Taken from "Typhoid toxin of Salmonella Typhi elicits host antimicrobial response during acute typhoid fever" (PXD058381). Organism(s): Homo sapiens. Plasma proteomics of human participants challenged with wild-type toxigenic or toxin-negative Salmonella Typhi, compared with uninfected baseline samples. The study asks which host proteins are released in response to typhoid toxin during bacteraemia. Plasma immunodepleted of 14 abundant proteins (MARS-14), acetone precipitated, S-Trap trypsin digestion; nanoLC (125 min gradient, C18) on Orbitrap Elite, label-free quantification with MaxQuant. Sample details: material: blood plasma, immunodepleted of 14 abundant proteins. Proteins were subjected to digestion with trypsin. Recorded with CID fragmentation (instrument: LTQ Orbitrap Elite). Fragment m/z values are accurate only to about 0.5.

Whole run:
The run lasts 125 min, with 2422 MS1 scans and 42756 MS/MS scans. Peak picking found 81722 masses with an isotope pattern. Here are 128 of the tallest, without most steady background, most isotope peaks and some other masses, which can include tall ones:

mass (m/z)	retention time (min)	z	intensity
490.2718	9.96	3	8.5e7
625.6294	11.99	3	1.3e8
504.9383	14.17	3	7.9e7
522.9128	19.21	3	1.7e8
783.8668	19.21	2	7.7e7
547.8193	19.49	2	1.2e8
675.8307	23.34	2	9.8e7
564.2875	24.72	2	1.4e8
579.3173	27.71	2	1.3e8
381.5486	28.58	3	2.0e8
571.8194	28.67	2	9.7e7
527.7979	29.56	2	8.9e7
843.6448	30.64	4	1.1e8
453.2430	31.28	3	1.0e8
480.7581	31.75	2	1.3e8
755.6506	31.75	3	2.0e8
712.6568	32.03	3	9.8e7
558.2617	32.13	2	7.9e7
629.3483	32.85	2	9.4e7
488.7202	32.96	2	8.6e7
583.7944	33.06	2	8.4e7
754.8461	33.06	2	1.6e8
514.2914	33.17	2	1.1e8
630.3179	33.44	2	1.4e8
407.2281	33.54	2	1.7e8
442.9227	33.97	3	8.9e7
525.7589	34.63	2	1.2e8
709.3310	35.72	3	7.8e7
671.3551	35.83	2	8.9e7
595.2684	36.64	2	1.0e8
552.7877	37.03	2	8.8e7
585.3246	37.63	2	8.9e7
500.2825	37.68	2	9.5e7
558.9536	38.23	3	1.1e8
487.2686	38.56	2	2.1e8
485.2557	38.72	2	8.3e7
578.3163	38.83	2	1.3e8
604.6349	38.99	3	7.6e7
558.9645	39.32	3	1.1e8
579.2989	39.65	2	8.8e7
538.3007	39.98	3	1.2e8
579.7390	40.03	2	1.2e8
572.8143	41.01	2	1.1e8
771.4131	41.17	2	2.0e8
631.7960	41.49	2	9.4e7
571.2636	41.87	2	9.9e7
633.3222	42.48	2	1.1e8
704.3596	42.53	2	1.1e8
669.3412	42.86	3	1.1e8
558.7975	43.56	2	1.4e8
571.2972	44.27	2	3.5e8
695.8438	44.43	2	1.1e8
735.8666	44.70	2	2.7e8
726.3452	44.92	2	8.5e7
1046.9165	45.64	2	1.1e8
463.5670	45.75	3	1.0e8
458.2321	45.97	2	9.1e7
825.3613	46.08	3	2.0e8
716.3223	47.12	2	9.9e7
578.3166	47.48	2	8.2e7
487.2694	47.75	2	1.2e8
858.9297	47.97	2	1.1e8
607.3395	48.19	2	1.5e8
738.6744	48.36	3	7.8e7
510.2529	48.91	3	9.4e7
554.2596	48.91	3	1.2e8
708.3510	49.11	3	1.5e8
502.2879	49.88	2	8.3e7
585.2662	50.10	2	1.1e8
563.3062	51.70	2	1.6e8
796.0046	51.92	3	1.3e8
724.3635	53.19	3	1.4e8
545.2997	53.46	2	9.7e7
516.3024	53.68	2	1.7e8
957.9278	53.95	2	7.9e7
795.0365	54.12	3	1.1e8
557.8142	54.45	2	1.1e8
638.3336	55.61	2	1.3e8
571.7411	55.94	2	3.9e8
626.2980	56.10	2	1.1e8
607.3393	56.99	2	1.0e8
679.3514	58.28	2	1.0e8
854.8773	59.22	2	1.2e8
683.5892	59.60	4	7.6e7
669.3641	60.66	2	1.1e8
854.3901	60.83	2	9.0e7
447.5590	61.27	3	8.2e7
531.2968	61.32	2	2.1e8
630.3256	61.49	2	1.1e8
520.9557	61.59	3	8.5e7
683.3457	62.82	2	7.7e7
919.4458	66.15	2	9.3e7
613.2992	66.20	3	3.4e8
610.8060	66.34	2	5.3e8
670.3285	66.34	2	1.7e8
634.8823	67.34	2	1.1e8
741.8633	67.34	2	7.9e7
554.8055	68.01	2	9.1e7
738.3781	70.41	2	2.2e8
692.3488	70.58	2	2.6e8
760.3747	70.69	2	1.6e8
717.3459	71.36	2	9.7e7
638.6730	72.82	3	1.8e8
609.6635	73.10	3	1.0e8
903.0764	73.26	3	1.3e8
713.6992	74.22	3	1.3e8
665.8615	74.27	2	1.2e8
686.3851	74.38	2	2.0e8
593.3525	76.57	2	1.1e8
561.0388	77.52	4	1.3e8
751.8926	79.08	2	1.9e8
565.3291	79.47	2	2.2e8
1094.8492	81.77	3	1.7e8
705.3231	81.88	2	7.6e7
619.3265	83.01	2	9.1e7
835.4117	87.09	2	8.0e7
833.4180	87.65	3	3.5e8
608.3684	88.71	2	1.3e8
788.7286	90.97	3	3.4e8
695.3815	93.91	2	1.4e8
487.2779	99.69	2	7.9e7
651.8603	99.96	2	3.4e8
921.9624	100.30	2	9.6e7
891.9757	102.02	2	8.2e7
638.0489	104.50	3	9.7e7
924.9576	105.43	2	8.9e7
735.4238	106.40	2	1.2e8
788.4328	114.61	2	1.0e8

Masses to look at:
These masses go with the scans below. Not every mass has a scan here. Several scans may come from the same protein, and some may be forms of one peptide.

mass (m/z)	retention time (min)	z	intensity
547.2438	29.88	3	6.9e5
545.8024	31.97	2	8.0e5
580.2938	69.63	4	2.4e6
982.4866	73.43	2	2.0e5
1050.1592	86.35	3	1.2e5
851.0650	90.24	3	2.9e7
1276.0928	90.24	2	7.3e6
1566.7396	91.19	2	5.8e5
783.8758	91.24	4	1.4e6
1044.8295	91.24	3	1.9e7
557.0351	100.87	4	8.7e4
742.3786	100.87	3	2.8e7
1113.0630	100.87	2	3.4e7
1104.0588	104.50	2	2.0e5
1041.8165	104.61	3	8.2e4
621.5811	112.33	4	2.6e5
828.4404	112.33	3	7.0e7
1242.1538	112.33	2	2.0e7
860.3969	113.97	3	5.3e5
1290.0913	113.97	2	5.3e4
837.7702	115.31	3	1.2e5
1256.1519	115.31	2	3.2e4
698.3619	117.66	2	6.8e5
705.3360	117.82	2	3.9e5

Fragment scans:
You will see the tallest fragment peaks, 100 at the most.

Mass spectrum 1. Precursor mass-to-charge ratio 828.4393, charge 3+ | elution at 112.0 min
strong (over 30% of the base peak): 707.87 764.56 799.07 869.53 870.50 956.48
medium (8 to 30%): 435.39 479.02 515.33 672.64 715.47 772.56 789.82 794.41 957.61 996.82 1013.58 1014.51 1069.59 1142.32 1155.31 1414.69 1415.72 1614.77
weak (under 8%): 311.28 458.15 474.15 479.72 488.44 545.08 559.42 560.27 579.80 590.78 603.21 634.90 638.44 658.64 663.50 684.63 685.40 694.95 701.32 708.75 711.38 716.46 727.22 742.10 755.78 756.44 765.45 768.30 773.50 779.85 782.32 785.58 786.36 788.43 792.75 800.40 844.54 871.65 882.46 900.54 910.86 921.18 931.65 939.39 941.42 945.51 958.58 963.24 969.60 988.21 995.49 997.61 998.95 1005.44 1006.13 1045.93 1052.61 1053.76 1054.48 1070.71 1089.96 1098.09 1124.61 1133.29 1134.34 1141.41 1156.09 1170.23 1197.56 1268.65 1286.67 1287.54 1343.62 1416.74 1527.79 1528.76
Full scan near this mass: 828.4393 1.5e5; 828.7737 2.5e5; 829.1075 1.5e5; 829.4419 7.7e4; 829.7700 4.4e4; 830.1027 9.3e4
Marked peaks: y9^2 = 435.39, b5 = 474.15, y10^2 = 479.02, y4 = 488.44, y5 = 559.42, y5+i = 560.27, b14^2 = 672.64, b15^2 or y15^2 = 707.87, y7 = 715.47, y7+i = 716.46, b16^2 = 764.56, y8 = 772.56, y8+i = 773.50, b17-18^2 = 799.07, y9 = 869.53, y9+i = 870.50, b9-18 = 882.46, y10 = 956.48, y10+i = 957.61, b10-18 = 995.49, y21-18^2 = 996.82, b10 = 1013.58, b10+i = 1014.51, y11 = 1069.59, y24^2 = 1142.32, b25^2 = 1155.31, y13 = 1197.56, b13 = 1286.67, b13+i = 1287.54, b14 = 1343.62, b15 = 1414.69, b15+i = 1415.72, b16 = 1527.79, b16+i = 1528.76, b17 = 1614.77
Top hit: VTASDPLDTLGSEGALSPGGVASLLR - 99%
Source protein: Complement C4-A (C4A, P0C0L4) (or a close relative)

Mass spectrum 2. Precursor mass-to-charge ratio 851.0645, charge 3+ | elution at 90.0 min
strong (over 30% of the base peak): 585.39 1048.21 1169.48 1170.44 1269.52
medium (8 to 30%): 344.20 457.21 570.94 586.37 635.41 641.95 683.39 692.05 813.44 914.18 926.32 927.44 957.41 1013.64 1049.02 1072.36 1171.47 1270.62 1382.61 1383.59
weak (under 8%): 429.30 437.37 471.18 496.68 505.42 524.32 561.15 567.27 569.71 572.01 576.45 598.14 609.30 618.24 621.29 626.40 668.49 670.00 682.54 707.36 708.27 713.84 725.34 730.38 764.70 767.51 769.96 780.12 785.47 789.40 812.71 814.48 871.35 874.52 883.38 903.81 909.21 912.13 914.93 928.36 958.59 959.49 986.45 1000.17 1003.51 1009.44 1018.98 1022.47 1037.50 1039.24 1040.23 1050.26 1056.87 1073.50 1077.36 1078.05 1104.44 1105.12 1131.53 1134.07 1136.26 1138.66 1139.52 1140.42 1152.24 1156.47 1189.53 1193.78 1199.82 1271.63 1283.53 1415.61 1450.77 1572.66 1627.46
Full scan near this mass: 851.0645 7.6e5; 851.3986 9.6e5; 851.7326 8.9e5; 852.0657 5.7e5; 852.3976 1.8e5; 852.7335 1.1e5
Marked peaks: b3 = 344.20, b4 = 457.21, y4 = 524.32, b11^2 = 569.71, y10^2 = 585.39, y5-17 = 621.29, b12^2 = 635.41, y11^2 = 641.95, b13^2 = 692.05, b7-17 = 708.27, b7 = 725.34, y6 = 785.47, y7-17 = 883.38, y16^2 = 914.18, y8 = 957.41, y8+i = 958.59, y19^2 = 1048.21, y9 = 1072.36, y9+i = 1073.50, y20^2 = 1104.44, y10 = 1169.48, y10+i = 1170.44, b12 = 1269.52, b12+i = 1270.62, b13 = 1382.61, b13+i = 1383.59
Top hit: TLEIPGNSDPNMIPDGDFNSYVR - 99%
Source protein: Complement C4-A (C4A, P0C0L4) (or a close relative)

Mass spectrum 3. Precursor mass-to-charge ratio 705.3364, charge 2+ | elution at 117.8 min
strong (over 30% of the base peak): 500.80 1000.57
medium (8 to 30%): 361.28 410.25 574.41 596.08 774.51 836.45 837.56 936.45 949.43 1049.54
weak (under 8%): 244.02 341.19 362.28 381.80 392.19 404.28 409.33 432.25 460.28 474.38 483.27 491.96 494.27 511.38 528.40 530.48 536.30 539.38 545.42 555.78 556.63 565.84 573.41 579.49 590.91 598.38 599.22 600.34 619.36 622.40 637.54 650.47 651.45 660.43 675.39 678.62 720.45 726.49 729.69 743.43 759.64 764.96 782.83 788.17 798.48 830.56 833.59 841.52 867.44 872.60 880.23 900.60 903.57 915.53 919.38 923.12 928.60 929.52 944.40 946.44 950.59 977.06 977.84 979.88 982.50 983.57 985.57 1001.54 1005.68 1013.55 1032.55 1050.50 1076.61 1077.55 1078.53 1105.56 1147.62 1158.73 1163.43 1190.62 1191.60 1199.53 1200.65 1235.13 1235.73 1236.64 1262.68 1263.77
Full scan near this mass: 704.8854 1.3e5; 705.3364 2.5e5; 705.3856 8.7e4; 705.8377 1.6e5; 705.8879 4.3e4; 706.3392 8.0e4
Marked peaks: y2 = 361.28, y2+i = 362.28, b3 = 410.25, y3 = 474.38, y7^2 = 500.80, y8^2 = 574.41, y4 = 660.43, y5 = 774.51, y6 = 903.57, b7 = 936.45, y7-18 = 982.50, y7-17 = 983.57, y7 = 1000.57, y7+i = 1001.54, b8-17 = 1032.55, b8 = 1049.54, b8+i = 1050.50, b9 = 1235.73, b9+i = 1236.64
Top hit: (fo)-SFFPENWLWR - 65%; or S(fo)FFPENWLWR - 20%; or anything else - 15%
Too few site-determining ions to place the modification firmly.
Source protein: Complement C4-A (C4A, P0C0L4) (or a close relative)

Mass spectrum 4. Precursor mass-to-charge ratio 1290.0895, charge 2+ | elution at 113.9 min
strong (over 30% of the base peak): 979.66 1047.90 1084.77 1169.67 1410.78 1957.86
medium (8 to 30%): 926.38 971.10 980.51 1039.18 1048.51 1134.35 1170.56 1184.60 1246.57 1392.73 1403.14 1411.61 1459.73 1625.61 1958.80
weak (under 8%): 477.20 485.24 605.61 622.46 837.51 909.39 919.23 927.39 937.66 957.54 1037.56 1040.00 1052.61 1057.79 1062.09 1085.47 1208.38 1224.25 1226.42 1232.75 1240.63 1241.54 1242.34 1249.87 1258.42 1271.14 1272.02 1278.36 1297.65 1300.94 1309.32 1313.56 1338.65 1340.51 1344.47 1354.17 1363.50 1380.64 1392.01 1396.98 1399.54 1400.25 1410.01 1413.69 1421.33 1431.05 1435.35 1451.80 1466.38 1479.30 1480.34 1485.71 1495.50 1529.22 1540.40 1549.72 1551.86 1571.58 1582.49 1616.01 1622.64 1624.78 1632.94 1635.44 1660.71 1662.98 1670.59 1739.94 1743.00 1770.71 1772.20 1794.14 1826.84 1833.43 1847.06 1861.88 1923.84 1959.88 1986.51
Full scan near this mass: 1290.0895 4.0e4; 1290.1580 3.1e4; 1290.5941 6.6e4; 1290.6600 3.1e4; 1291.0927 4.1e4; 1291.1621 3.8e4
Marked peaks: b4 = 485.24, y8 = 957.54, y17^2 = 971.10, y19-18^2 = 1039.18, y19^2 = 1047.90, b10 = 1052.61, y10 = 1169.67, y10+i = 1170.56, b12 = 1297.65, b13-18 = 1392.73, b13 = 1410.78, b13+i = 1411.61, y12 = 1413.69, b15 = 1622.64, y14 = 1624.78, y16 = 1826.84
Top hit: (fo)-TLEIPGNSDPNMIPDGDFNSYVR - 35%; or anything else - 65%
Source protein: Complement C4-A (C4A, P0C0L4) (or a close relative), if the peptide is right

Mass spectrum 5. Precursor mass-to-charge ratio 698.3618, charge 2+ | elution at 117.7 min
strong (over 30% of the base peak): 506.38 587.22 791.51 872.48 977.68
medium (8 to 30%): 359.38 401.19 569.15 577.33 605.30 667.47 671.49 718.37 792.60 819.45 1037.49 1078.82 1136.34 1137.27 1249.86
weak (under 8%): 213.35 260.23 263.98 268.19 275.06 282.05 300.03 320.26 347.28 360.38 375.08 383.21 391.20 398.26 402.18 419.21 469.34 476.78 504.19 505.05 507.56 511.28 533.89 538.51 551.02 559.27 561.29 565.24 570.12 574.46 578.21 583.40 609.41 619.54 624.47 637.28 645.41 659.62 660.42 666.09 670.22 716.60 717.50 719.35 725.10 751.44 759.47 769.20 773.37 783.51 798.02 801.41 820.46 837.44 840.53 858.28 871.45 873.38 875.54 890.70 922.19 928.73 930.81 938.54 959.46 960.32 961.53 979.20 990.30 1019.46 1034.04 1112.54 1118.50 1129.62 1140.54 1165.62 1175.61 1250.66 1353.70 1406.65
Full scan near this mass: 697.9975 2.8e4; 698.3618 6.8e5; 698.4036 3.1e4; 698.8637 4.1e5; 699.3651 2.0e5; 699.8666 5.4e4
Marked peaks: y2 = 260.23, y3 = 359.38, y3+i = 360.38, a4 = 391.20, b4-18 = 401.19, b4 = 419.21, y4 = 506.38, y4+i = 507.56, a5 or y5 = 577.33, y10^2 = 583.40, b5-18 = 587.22, b5 = 605.30, b6 = 718.37, b6+i = 719.35, y7 = 791.51, y7+i = 792.60, b7-18 = 801.41, b7 = 819.45, b7+i = 820.46, b8-18 = 872.48, b8-18+i = 873.38, y8 = 977.68, b9-18 = 1019.46, b9 = 1037.49, y9 = 1078.82, b10-18 = 1118.50, b11 = 1249.86
Top hit: (fo)-DSSTWLTAFVLK - 90%
Source protein: Complement C4-A (C4A, P0C0L4)

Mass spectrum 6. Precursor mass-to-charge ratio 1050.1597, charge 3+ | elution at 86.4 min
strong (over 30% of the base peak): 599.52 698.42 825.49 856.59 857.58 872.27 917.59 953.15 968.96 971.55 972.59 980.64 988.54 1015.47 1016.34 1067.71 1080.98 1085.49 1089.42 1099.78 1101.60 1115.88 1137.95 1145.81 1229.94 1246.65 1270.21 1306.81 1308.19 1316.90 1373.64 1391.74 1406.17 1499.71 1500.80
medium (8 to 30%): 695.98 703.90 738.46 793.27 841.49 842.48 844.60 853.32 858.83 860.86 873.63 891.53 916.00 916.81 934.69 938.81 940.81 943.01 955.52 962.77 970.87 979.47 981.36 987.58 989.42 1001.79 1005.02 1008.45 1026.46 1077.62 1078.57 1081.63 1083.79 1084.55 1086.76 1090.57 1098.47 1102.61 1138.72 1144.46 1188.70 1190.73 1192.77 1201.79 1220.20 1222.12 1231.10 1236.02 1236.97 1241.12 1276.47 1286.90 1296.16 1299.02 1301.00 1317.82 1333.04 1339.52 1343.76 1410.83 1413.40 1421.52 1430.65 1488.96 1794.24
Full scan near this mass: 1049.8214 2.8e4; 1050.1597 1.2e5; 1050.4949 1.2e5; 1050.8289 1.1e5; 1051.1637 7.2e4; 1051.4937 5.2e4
Marked peaks: no ion series assigned
Top hit: not identified

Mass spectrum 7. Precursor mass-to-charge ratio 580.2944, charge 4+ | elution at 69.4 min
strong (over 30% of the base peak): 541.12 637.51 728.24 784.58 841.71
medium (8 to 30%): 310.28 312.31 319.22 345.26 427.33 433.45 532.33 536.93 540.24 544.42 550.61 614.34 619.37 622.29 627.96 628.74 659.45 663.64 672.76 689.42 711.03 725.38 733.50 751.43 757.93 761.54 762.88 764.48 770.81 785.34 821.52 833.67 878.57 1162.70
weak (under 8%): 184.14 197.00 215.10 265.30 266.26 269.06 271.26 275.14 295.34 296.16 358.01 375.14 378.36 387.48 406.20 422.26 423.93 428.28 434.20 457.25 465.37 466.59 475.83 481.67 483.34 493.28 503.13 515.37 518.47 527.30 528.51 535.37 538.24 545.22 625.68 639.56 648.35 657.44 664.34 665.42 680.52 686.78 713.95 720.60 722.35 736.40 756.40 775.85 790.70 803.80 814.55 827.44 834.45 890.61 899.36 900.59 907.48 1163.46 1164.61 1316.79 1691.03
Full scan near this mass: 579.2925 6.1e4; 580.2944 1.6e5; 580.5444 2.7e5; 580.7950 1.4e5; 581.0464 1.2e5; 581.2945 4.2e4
Marked peaks: b2 = 215.10, y2-17 = 295.34, y2 = 312.31, y5^2 = 319.22, y3 = 427.33, y3+i = 428.28, b8^2 = 475.83, b9^2 = 532.33, y5-18 or y10-18^2 = 619.37, y10^2 = 628.74, y5 = 637.51, b11^2 = 663.64, b12^2 = 728.24, y6-18 = 733.50, y6 = 751.43, b13^2 = 784.58, b7 = 821.52, b14^2 = 841.71, b10 = 1162.70
Top hit: (fo)-EGAIHREELVYELNPLDHR - 80%; or anything else - 20%
Source protein: Complement C4-A (C4A, P0C0L4) (or a close relative), if the peptide is right

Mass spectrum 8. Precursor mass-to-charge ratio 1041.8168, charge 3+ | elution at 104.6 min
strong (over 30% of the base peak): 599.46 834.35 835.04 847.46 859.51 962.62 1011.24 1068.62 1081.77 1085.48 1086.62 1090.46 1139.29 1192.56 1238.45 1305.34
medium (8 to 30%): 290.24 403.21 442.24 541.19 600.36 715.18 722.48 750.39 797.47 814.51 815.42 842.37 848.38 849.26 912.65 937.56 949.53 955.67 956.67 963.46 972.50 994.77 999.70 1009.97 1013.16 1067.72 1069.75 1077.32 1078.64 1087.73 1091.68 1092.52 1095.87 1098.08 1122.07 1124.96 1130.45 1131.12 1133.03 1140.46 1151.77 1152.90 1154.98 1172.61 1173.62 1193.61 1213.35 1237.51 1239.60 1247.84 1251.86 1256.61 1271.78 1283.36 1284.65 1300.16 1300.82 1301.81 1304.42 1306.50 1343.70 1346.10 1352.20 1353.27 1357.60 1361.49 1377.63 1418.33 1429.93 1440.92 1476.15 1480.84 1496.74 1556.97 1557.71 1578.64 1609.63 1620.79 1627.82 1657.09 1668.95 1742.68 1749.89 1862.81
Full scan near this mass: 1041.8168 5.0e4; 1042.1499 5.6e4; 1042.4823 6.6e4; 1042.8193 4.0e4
Marked peaks: y2 = 290.24, y3 = 403.21, y5 = 599.46, y5+i = 600.36, y6 = 750.39, b14^2 = 814.51, b7-17 = 842.37, y7 = 847.46, b7 = 859.51, y16^2 = 912.65, y8 = 962.62, y8+i = 963.46, b8 = 972.50, y19-18^2 or b9-18 = 1067.72, b9-17 = 1068.62, b9-17+i = 1069.75, b19^2 = 1081.77, b9 = 1085.48, b9+i = 1086.62, y9 = 1090.46, y20^2 = 1133.03, b20^2 = 1139.29, b10 = 1172.61, y10 = 1237.51, y22^2 = 1283.36, b11 = 1300.82, b24-18^2 = 1352.20, b24^2 = 1361.49, y13 = 1496.74, b13 = 1556.97, b14 = 1627.82
Top hit: LQETSNWLLSQQQADGSFQDPC(triox)PVLDR - 90%
Source protein: Complement C4-A (C4A, P0C0L4)

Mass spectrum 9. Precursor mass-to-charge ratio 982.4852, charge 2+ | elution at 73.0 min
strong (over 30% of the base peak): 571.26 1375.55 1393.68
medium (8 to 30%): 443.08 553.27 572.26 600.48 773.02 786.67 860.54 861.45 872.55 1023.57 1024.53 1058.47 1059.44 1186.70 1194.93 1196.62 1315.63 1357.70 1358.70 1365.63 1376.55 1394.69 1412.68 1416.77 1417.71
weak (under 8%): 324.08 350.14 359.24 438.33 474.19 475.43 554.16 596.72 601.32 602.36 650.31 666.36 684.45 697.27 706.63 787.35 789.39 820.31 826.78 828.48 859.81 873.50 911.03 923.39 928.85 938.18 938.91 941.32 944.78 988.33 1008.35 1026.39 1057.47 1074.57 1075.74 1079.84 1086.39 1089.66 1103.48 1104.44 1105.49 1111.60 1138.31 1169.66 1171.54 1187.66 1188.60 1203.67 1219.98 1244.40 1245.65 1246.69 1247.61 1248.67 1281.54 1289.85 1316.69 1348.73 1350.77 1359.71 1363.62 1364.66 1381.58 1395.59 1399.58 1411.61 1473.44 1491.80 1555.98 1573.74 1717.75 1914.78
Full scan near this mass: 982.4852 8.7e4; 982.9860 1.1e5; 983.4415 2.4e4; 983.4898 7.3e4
Marked peaks: y3-18 = 359.24, y4 = 474.19, y5-18 = 553.27, y5-18+i = 554.16, y5 = 571.26, y5+i = 572.26, y6-18 = 666.36, y6 = 684.45, y13^2 = 773.02, y8 = 872.55, y8+i = 873.50, y9 = 1058.47, b8-18 = 1074.57, y10-17 = 1169.66, y10 = 1186.70, y10+i = 1187.66, y11 = 1315.63, y11+i = 1316.69, a11 = 1365.63, b11-18 = 1375.55, b11-18+i = 1376.55, b11 = 1393.68, b11+i = 1394.69, y12-17 = 1399.58, y12 = 1416.77, y12+i = 1417.71
Top hit: (fo)-YLDKTEQWSTLPPETK - 85%; or anything else - 15%
Source protein: Complement C4-A (C4A, P0C0L4) (or a close relative)

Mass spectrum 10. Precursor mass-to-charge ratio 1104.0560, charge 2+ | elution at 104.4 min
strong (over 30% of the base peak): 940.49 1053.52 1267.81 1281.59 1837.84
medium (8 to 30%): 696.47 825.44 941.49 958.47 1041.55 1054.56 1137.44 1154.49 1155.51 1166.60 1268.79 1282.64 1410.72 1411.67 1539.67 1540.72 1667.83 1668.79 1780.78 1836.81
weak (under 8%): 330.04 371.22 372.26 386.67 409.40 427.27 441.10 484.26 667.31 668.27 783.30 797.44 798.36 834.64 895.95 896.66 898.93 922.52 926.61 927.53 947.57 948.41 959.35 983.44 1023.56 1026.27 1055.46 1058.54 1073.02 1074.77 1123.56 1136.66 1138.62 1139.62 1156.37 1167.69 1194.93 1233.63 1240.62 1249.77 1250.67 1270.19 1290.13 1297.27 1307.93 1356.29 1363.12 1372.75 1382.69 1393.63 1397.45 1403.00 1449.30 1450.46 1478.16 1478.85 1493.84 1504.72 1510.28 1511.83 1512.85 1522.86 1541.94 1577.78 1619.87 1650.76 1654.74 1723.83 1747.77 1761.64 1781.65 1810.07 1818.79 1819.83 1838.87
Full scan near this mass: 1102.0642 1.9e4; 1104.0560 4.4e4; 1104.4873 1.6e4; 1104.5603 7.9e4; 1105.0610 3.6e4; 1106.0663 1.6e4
Marked peaks: y3 = 371.22, b4-18 = 409.40, b4 = 427.27, y4 = 484.26, b6 = 668.27, y6 = 696.47, b7 = 797.44, b7+i = 798.36, y7 = 825.44, y8-18 = 922.52, b8 = 926.61, b8+i = 927.53, y8 = 940.49, y8+i = 941.49, b9-18 = 1023.56, b9 = 1041.55, y9 = 1053.52, y9+i = 1054.56, b10-18 = 1136.66, b10-17 = 1137.44, b10-17+i = 1138.62, b10 = 1154.49, b10+i = 1155.51, y10 = 1166.60, y10+i = 1167.69, b11-18 = 1249.77, b11 = 1267.81, b11+i = 1268.79, y11 = 1281.59, y11+i = 1282.64, b12 = 1382.69, y12-17 = 1393.63, y12 = 1410.72, y12+i = 1411.67, b13-18 = 1493.84, b13 = 1511.83, b13+i = 1512.85, y13 = 1539.67, y14-17 = 1650.76, y14 = 1667.83, y14+i = 1668.79, b15 = 1723.83, y15 = 1780.78, y15+i = 1781.65, b16-18 = 1818.79, b16 = 1836.81
Top hit: ALEILQEEDLIDEDD(-h2o)IPVR - 45%; or ALEILQEEDLIDED(-h2o)DIPVR - 45%
Too few site-determining ions to place the modification firmly.
Source protein: Complement C4-A (C4A, P0C0L4) (or a close relative)

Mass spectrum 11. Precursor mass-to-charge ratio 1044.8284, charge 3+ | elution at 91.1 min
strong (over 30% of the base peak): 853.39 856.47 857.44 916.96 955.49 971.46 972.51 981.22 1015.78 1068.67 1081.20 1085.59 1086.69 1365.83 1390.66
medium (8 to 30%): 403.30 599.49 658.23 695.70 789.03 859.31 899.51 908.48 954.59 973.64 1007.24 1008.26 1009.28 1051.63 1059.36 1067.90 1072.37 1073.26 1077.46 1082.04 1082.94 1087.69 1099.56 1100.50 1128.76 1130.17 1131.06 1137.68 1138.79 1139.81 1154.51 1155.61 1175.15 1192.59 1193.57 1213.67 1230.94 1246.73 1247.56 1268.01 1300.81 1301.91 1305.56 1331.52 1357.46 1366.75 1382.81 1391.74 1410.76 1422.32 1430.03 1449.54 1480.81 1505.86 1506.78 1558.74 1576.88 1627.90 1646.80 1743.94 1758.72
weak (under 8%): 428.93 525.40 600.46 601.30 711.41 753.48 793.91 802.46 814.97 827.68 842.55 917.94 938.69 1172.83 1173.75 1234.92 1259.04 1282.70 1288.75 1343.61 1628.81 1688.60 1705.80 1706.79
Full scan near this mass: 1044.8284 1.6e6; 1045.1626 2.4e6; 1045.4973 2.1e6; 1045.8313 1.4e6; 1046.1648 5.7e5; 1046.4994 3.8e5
Relative to scan 8, the neutral mass is about 9.03 Da heavier. Shared peaks include that scan's b7, b9, b10, b11, b14, y3 and y5. Moved by the same mass, divided by the ion's charge: scan 8's b24^2 to 1365.83, y7 to 856.47, y8 to 971.46, y9 to 1099.56, y10 to 1246.73.
Marked peaks: y3 = 403.30, y7^2 = 428.93, y5 = 599.49, y5+i = 600.46, y13^2 = 753.48, y14^2 = 789.03, b7-17 = 842.55, y7 = 856.47, y7+i = 857.44, b7 = 859.31, y16^2 = 916.96, b8-18 or y8-17 = 954.59, b8-17 = 955.49, y8 = 971.46, y17^2 = 981.22, y19^2 = 1081.20, b9 = 1085.59, b9+i = 1086.69, y9 = 1099.56, y9+i = 1100.50, y20-18^2 = 1128.76, b20-18^2 = 1130.17, y20^2 = 1137.68, b10 = 1172.83, b10+i = 1173.75, y21^2 = 1230.94, y10 = 1246.73, y10+i = 1247.56, b11-18 = 1282.70, b11 = 1300.81, b11+i = 1301.91, b24^2 = 1365.83, y12 = 1390.66, y12+i = 1391.74, b12-18 = 1410.76, b25^2 = 1422.32, y14-18 = 1558.74, y14 = 1576.88, b14 = 1627.90, b14+i = 1628.81
Top hit: LQETSNWLLSQQQADGSFQDPC(cam)PVLDR - 99%
Source protein: Complement C4-A (C4A, P0C0L4)

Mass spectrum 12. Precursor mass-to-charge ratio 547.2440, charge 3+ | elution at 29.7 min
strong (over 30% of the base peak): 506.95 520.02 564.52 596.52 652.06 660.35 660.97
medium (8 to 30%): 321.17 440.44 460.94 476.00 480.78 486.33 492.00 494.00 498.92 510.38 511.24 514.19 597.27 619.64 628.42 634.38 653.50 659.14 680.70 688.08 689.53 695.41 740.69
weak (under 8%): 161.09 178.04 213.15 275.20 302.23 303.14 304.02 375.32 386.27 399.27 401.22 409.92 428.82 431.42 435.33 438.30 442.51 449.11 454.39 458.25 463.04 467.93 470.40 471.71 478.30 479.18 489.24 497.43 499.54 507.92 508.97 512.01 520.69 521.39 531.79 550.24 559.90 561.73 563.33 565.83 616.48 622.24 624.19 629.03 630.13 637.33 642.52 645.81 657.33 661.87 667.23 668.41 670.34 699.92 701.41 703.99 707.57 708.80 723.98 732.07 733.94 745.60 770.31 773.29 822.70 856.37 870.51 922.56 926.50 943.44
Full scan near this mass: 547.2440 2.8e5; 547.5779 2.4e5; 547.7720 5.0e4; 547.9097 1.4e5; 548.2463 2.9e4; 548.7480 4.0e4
Marked peaks: b2 = 321.17, b3 = 449.11, y7^2 = 460.94, y12^3 = 494.00, y8^2 = 510.38, y4 = 550.24, y10^2 = 596.52, y11^2 = 660.35, y12^2 = 740.69
Top hit: C(cam)C(cam)QDGVTRLPM(ox)MR - 80%; or C(cam)C(cam)QDGVTRLPMM(ox)R - 15%
Too few site-determining ions to place the modification firmly.
Source protein: Complement C4-A (C4A, P0C0L4) (or a close relative)

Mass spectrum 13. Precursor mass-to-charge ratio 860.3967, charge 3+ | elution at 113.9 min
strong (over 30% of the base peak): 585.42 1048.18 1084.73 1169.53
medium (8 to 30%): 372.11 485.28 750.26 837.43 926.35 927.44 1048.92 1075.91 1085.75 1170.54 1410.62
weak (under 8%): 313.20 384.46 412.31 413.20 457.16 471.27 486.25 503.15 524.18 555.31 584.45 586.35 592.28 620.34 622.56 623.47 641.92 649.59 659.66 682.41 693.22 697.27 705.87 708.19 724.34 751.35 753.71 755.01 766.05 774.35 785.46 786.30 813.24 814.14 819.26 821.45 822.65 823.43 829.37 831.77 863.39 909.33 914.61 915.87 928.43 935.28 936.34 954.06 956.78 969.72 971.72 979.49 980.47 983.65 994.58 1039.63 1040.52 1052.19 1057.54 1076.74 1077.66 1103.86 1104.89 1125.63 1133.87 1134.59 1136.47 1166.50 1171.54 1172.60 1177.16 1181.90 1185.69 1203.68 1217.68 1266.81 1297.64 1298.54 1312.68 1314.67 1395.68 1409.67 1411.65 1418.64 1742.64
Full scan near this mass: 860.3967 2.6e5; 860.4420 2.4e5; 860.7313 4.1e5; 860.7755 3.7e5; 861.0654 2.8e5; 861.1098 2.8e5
Marked peaks: b3 = 372.11, b4 = 485.28, b4+i = 486.25, y4 = 524.18, y10^2 = 585.42, y5-18 = 620.34, y11^2 = 641.92, b13^2 = 705.87, y19^2 = 1048.18, b11 = 1166.50, y10 = 1169.53, y10+i = 1170.54, b12 = 1297.64, b12+i = 1298.54, b13 = 1410.62, b13+i = 1411.65
Top hit: (fo)-TLEIPGNSDPNMIPDGDFNSYVR - 40%; or anything else - 60%
Source protein: Complement C4-A (C4A, P0C0L4) (or a close relative), if the peptide is right

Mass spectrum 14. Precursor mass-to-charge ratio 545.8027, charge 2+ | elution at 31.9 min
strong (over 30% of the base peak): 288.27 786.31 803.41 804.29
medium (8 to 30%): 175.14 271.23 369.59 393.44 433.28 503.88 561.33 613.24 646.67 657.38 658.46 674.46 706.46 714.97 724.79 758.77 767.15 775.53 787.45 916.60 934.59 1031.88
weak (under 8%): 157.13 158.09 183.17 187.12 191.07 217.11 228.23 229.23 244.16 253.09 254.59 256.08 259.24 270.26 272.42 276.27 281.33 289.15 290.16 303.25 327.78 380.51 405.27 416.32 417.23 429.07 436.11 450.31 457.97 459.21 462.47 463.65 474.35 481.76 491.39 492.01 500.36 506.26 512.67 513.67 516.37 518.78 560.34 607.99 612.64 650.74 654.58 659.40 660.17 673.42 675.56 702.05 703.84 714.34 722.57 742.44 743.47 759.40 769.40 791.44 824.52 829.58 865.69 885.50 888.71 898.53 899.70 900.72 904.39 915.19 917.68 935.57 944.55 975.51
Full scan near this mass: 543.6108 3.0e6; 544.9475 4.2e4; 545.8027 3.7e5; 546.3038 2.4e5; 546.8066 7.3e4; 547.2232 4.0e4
Marked peaks: y1-18 = 157.13, y1 = 175.14, y2-18 = 270.26, y2-17 = 271.23, a2 = 276.27, y2 = 288.27, a3 = 405.27, b3-17 = 416.32, b3 = 433.28, b4 = 561.33, b5-17 = 657.38, y5 = 658.46, y5+i = 659.40, b5 = 674.46, b5+i = 675.56, y6 = 787.45, b6 = 803.41, b6+i = 804.29, b7-18 = 898.53, b7 = 916.60, b7+i = 917.68, y7 = 934.59, y7+i = 935.57
Top hit: RFEQLELR - 99%
Source protein: Complement C4-A (C4A, P0C0L4) (or a close relative)

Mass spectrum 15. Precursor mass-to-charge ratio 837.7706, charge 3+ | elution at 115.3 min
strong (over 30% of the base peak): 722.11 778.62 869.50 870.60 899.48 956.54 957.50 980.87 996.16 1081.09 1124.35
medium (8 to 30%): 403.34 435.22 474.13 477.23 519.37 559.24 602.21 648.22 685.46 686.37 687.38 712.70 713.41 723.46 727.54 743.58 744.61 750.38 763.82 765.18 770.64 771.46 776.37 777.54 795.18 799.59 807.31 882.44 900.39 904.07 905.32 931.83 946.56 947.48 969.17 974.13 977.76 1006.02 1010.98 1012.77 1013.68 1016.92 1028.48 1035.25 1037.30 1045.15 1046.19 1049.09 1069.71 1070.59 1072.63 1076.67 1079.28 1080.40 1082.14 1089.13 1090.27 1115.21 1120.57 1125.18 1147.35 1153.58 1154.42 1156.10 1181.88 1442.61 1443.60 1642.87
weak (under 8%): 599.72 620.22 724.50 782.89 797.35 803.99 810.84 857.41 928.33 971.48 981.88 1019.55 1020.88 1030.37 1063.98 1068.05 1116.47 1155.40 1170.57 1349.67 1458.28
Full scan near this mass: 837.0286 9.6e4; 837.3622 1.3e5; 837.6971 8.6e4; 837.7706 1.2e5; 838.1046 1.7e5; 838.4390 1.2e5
Relative to scan 1, the neutral mass is about 27.99 Da heavier. The peaks in common include scan 1's b5, b10, y5, y9, y9^2, y10 and y11. Moved by the same mass, divided by the ion's charge: scan 1's b14^2 to 686.37, b15 to 1442.61, b16^2 to 778.62, b17 to 1642.87, y24^2 to 1156.10.
Marked peaks: y9^2 = 435.22, b5 = 474.13, y5 = 559.24, y13^2 = 599.72, b14^2 = 686.37, b15^2 = 722.11, y16^2 = 750.38, b16^2 = 778.62, y17-18^2 = 797.35, y18^2 = 857.41, y9 = 869.50, b9-18 = 882.44, y10 = 956.54, y10+i = 957.50, y20^2 = 971.48, b22^2 = 1012.77, b10 = 1013.68, y21^2 = 1019.55, y22-18^2 = 1068.05, y11 = 1069.71, b11 = 1070.59, y23^2 = 1120.57, y24^2 = 1156.10, b15 = 1442.61, b15+i = 1443.60, b17 = 1642.87
Top hit: VTASDPLDTLGS(fo)EGALSPGGVASLLR - 85%; or anything else - 15%
Source protein: Complement C4-A (C4A, P0C0L4) (or a close relative)

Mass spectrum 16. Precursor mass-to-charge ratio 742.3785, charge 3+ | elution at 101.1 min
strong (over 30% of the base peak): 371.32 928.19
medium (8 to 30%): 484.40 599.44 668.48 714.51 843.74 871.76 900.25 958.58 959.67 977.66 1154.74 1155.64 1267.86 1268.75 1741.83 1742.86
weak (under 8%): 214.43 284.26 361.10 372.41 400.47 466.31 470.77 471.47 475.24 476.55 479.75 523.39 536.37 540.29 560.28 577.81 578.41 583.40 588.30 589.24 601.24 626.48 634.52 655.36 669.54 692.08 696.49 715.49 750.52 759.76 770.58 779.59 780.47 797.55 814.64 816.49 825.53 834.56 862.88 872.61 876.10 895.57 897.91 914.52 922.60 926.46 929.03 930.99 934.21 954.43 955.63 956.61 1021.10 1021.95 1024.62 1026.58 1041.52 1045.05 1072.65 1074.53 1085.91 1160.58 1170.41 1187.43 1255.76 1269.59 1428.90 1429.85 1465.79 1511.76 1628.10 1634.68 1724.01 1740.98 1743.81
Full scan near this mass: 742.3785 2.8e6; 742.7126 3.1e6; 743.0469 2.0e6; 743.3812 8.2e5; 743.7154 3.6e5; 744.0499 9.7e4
Marked peaks: y3 = 371.32, y3+i = 372.41, y4 = 484.40, y9^2 = 536.37, y5 = 599.44, b11^2 = 634.52, b6 = 668.48, b6+i = 669.54, y6 = 714.51, y6+i = 715.49, y13-18^2 = 770.58, b7 = 797.55, y7-18 = 825.53, y14-18^2 = 834.56, y14^2 = 843.74, b15^2 = 871.76, y15^2 = 900.25, b8 = 926.46, b16^2 = 928.19, y16^2 = 956.61, y8 = 958.58, y8+i = 959.67, b9-17 = 1024.62, b10 = 1154.74, b10+i = 1155.64, b11 = 1267.86, b11+i = 1268.75, b15 = 1741.83, b15+i = 1742.86
Top hit: ALEILQEEDLIDEDDIPVR - 99%
Source protein: Complement C4-A (C4A, P0C0L4) (or a close relative)

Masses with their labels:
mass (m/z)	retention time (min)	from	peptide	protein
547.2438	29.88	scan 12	C(cam)C(cam)QDGVTRLPM(ox)MR (site uncertain)	C4A (or a close relative)
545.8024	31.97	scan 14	RFEQLELR	C4A (or a close relative)
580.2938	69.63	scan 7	(fo)-EGAIHREELVYELNPLDHR (uncertain)	C4A (or a close relative), if the peptide is right
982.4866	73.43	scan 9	(fo)-YLDKTEQWSTLPPETK	C4A (or a close relative)
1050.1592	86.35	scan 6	not assigned	-
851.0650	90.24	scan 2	TLEIPGNSDPNMIPDGDFNSYVR	C4A (or a close relative)
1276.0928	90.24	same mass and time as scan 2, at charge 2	TLEIPGNSDPNMIPDGDFNSYVR	C4A (or a close relative)
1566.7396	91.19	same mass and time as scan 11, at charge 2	LQETSNWLLSQQQADGSFQDPC(cam)PVLDR	C4A
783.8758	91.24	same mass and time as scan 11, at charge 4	LQETSNWLLSQQQADGSFQDPC(cam)PVLDR	C4A
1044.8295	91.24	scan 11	LQETSNWLLSQQQADGSFQDPC(cam)PVLDR	C4A
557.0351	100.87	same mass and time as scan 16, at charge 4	ALEILQEEDLIDEDDIPVR	C4A (or a close relative)
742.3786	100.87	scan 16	ALEILQEEDLIDEDDIPVR	C4A (or a close relative)
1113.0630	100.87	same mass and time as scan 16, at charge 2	ALEILQEEDLIDEDDIPVR	C4A (or a close relative)
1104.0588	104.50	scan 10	ALEILQEEDLIDEDD(-h2o)IPVR (site uncertain)	C4A (or a close relative)
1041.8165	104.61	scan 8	LQETSNWLLSQQQADGSFQDPC(triox)PVLDR	C4A
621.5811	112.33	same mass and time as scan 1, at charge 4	VTASDPLDTLGSEGALSPGGVASLLR	C4A (or a close relative)
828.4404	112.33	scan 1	VTASDPLDTLGSEGALSPGGVASLLR	C4A (or a close relative)
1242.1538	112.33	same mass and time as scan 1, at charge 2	VTASDPLDTLGSEGALSPGGVASLLR	C4A (or a close relative)
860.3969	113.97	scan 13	(fo)-TLEIPGNSDPNMIPDGDFNSYVR (only a guess)	C4A (or a close relative), if the peptide is right
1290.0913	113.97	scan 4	(fo)-TLEIPGNSDPNMIPDGDFNSYVR (only a guess)	C4A (or a close relative), if the peptide is right
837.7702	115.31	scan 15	VTASDPLDTLGS(fo)EGALSPGGVASLLR	C4A (or a close relative)
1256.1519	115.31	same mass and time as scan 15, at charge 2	VTASDPLDTLGS(fo)EGALSPGGVASLLR	C4A (or a close relative)
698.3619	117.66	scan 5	(fo)-DSSTWLTAFVLK	C4A
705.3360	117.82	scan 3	(fo)-SFFPENWLWR (site uncertain)	C4A (or a close relative)

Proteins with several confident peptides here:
- Scans 1, 2, 3, 5, 8, 9, 10, 11, 12, 14, 15 and 16: 9 peptides of Complement C4-A (C4A, P0C0L4). These scans cover residues 702-714, 757-785, 845-852, 957-1005, 1027-1042, 1073-1084 and 1100-1126 of its 1744 residues. 7 of the peptides could also come from a close relative. Scans 4, 7 and 13 may belong here too.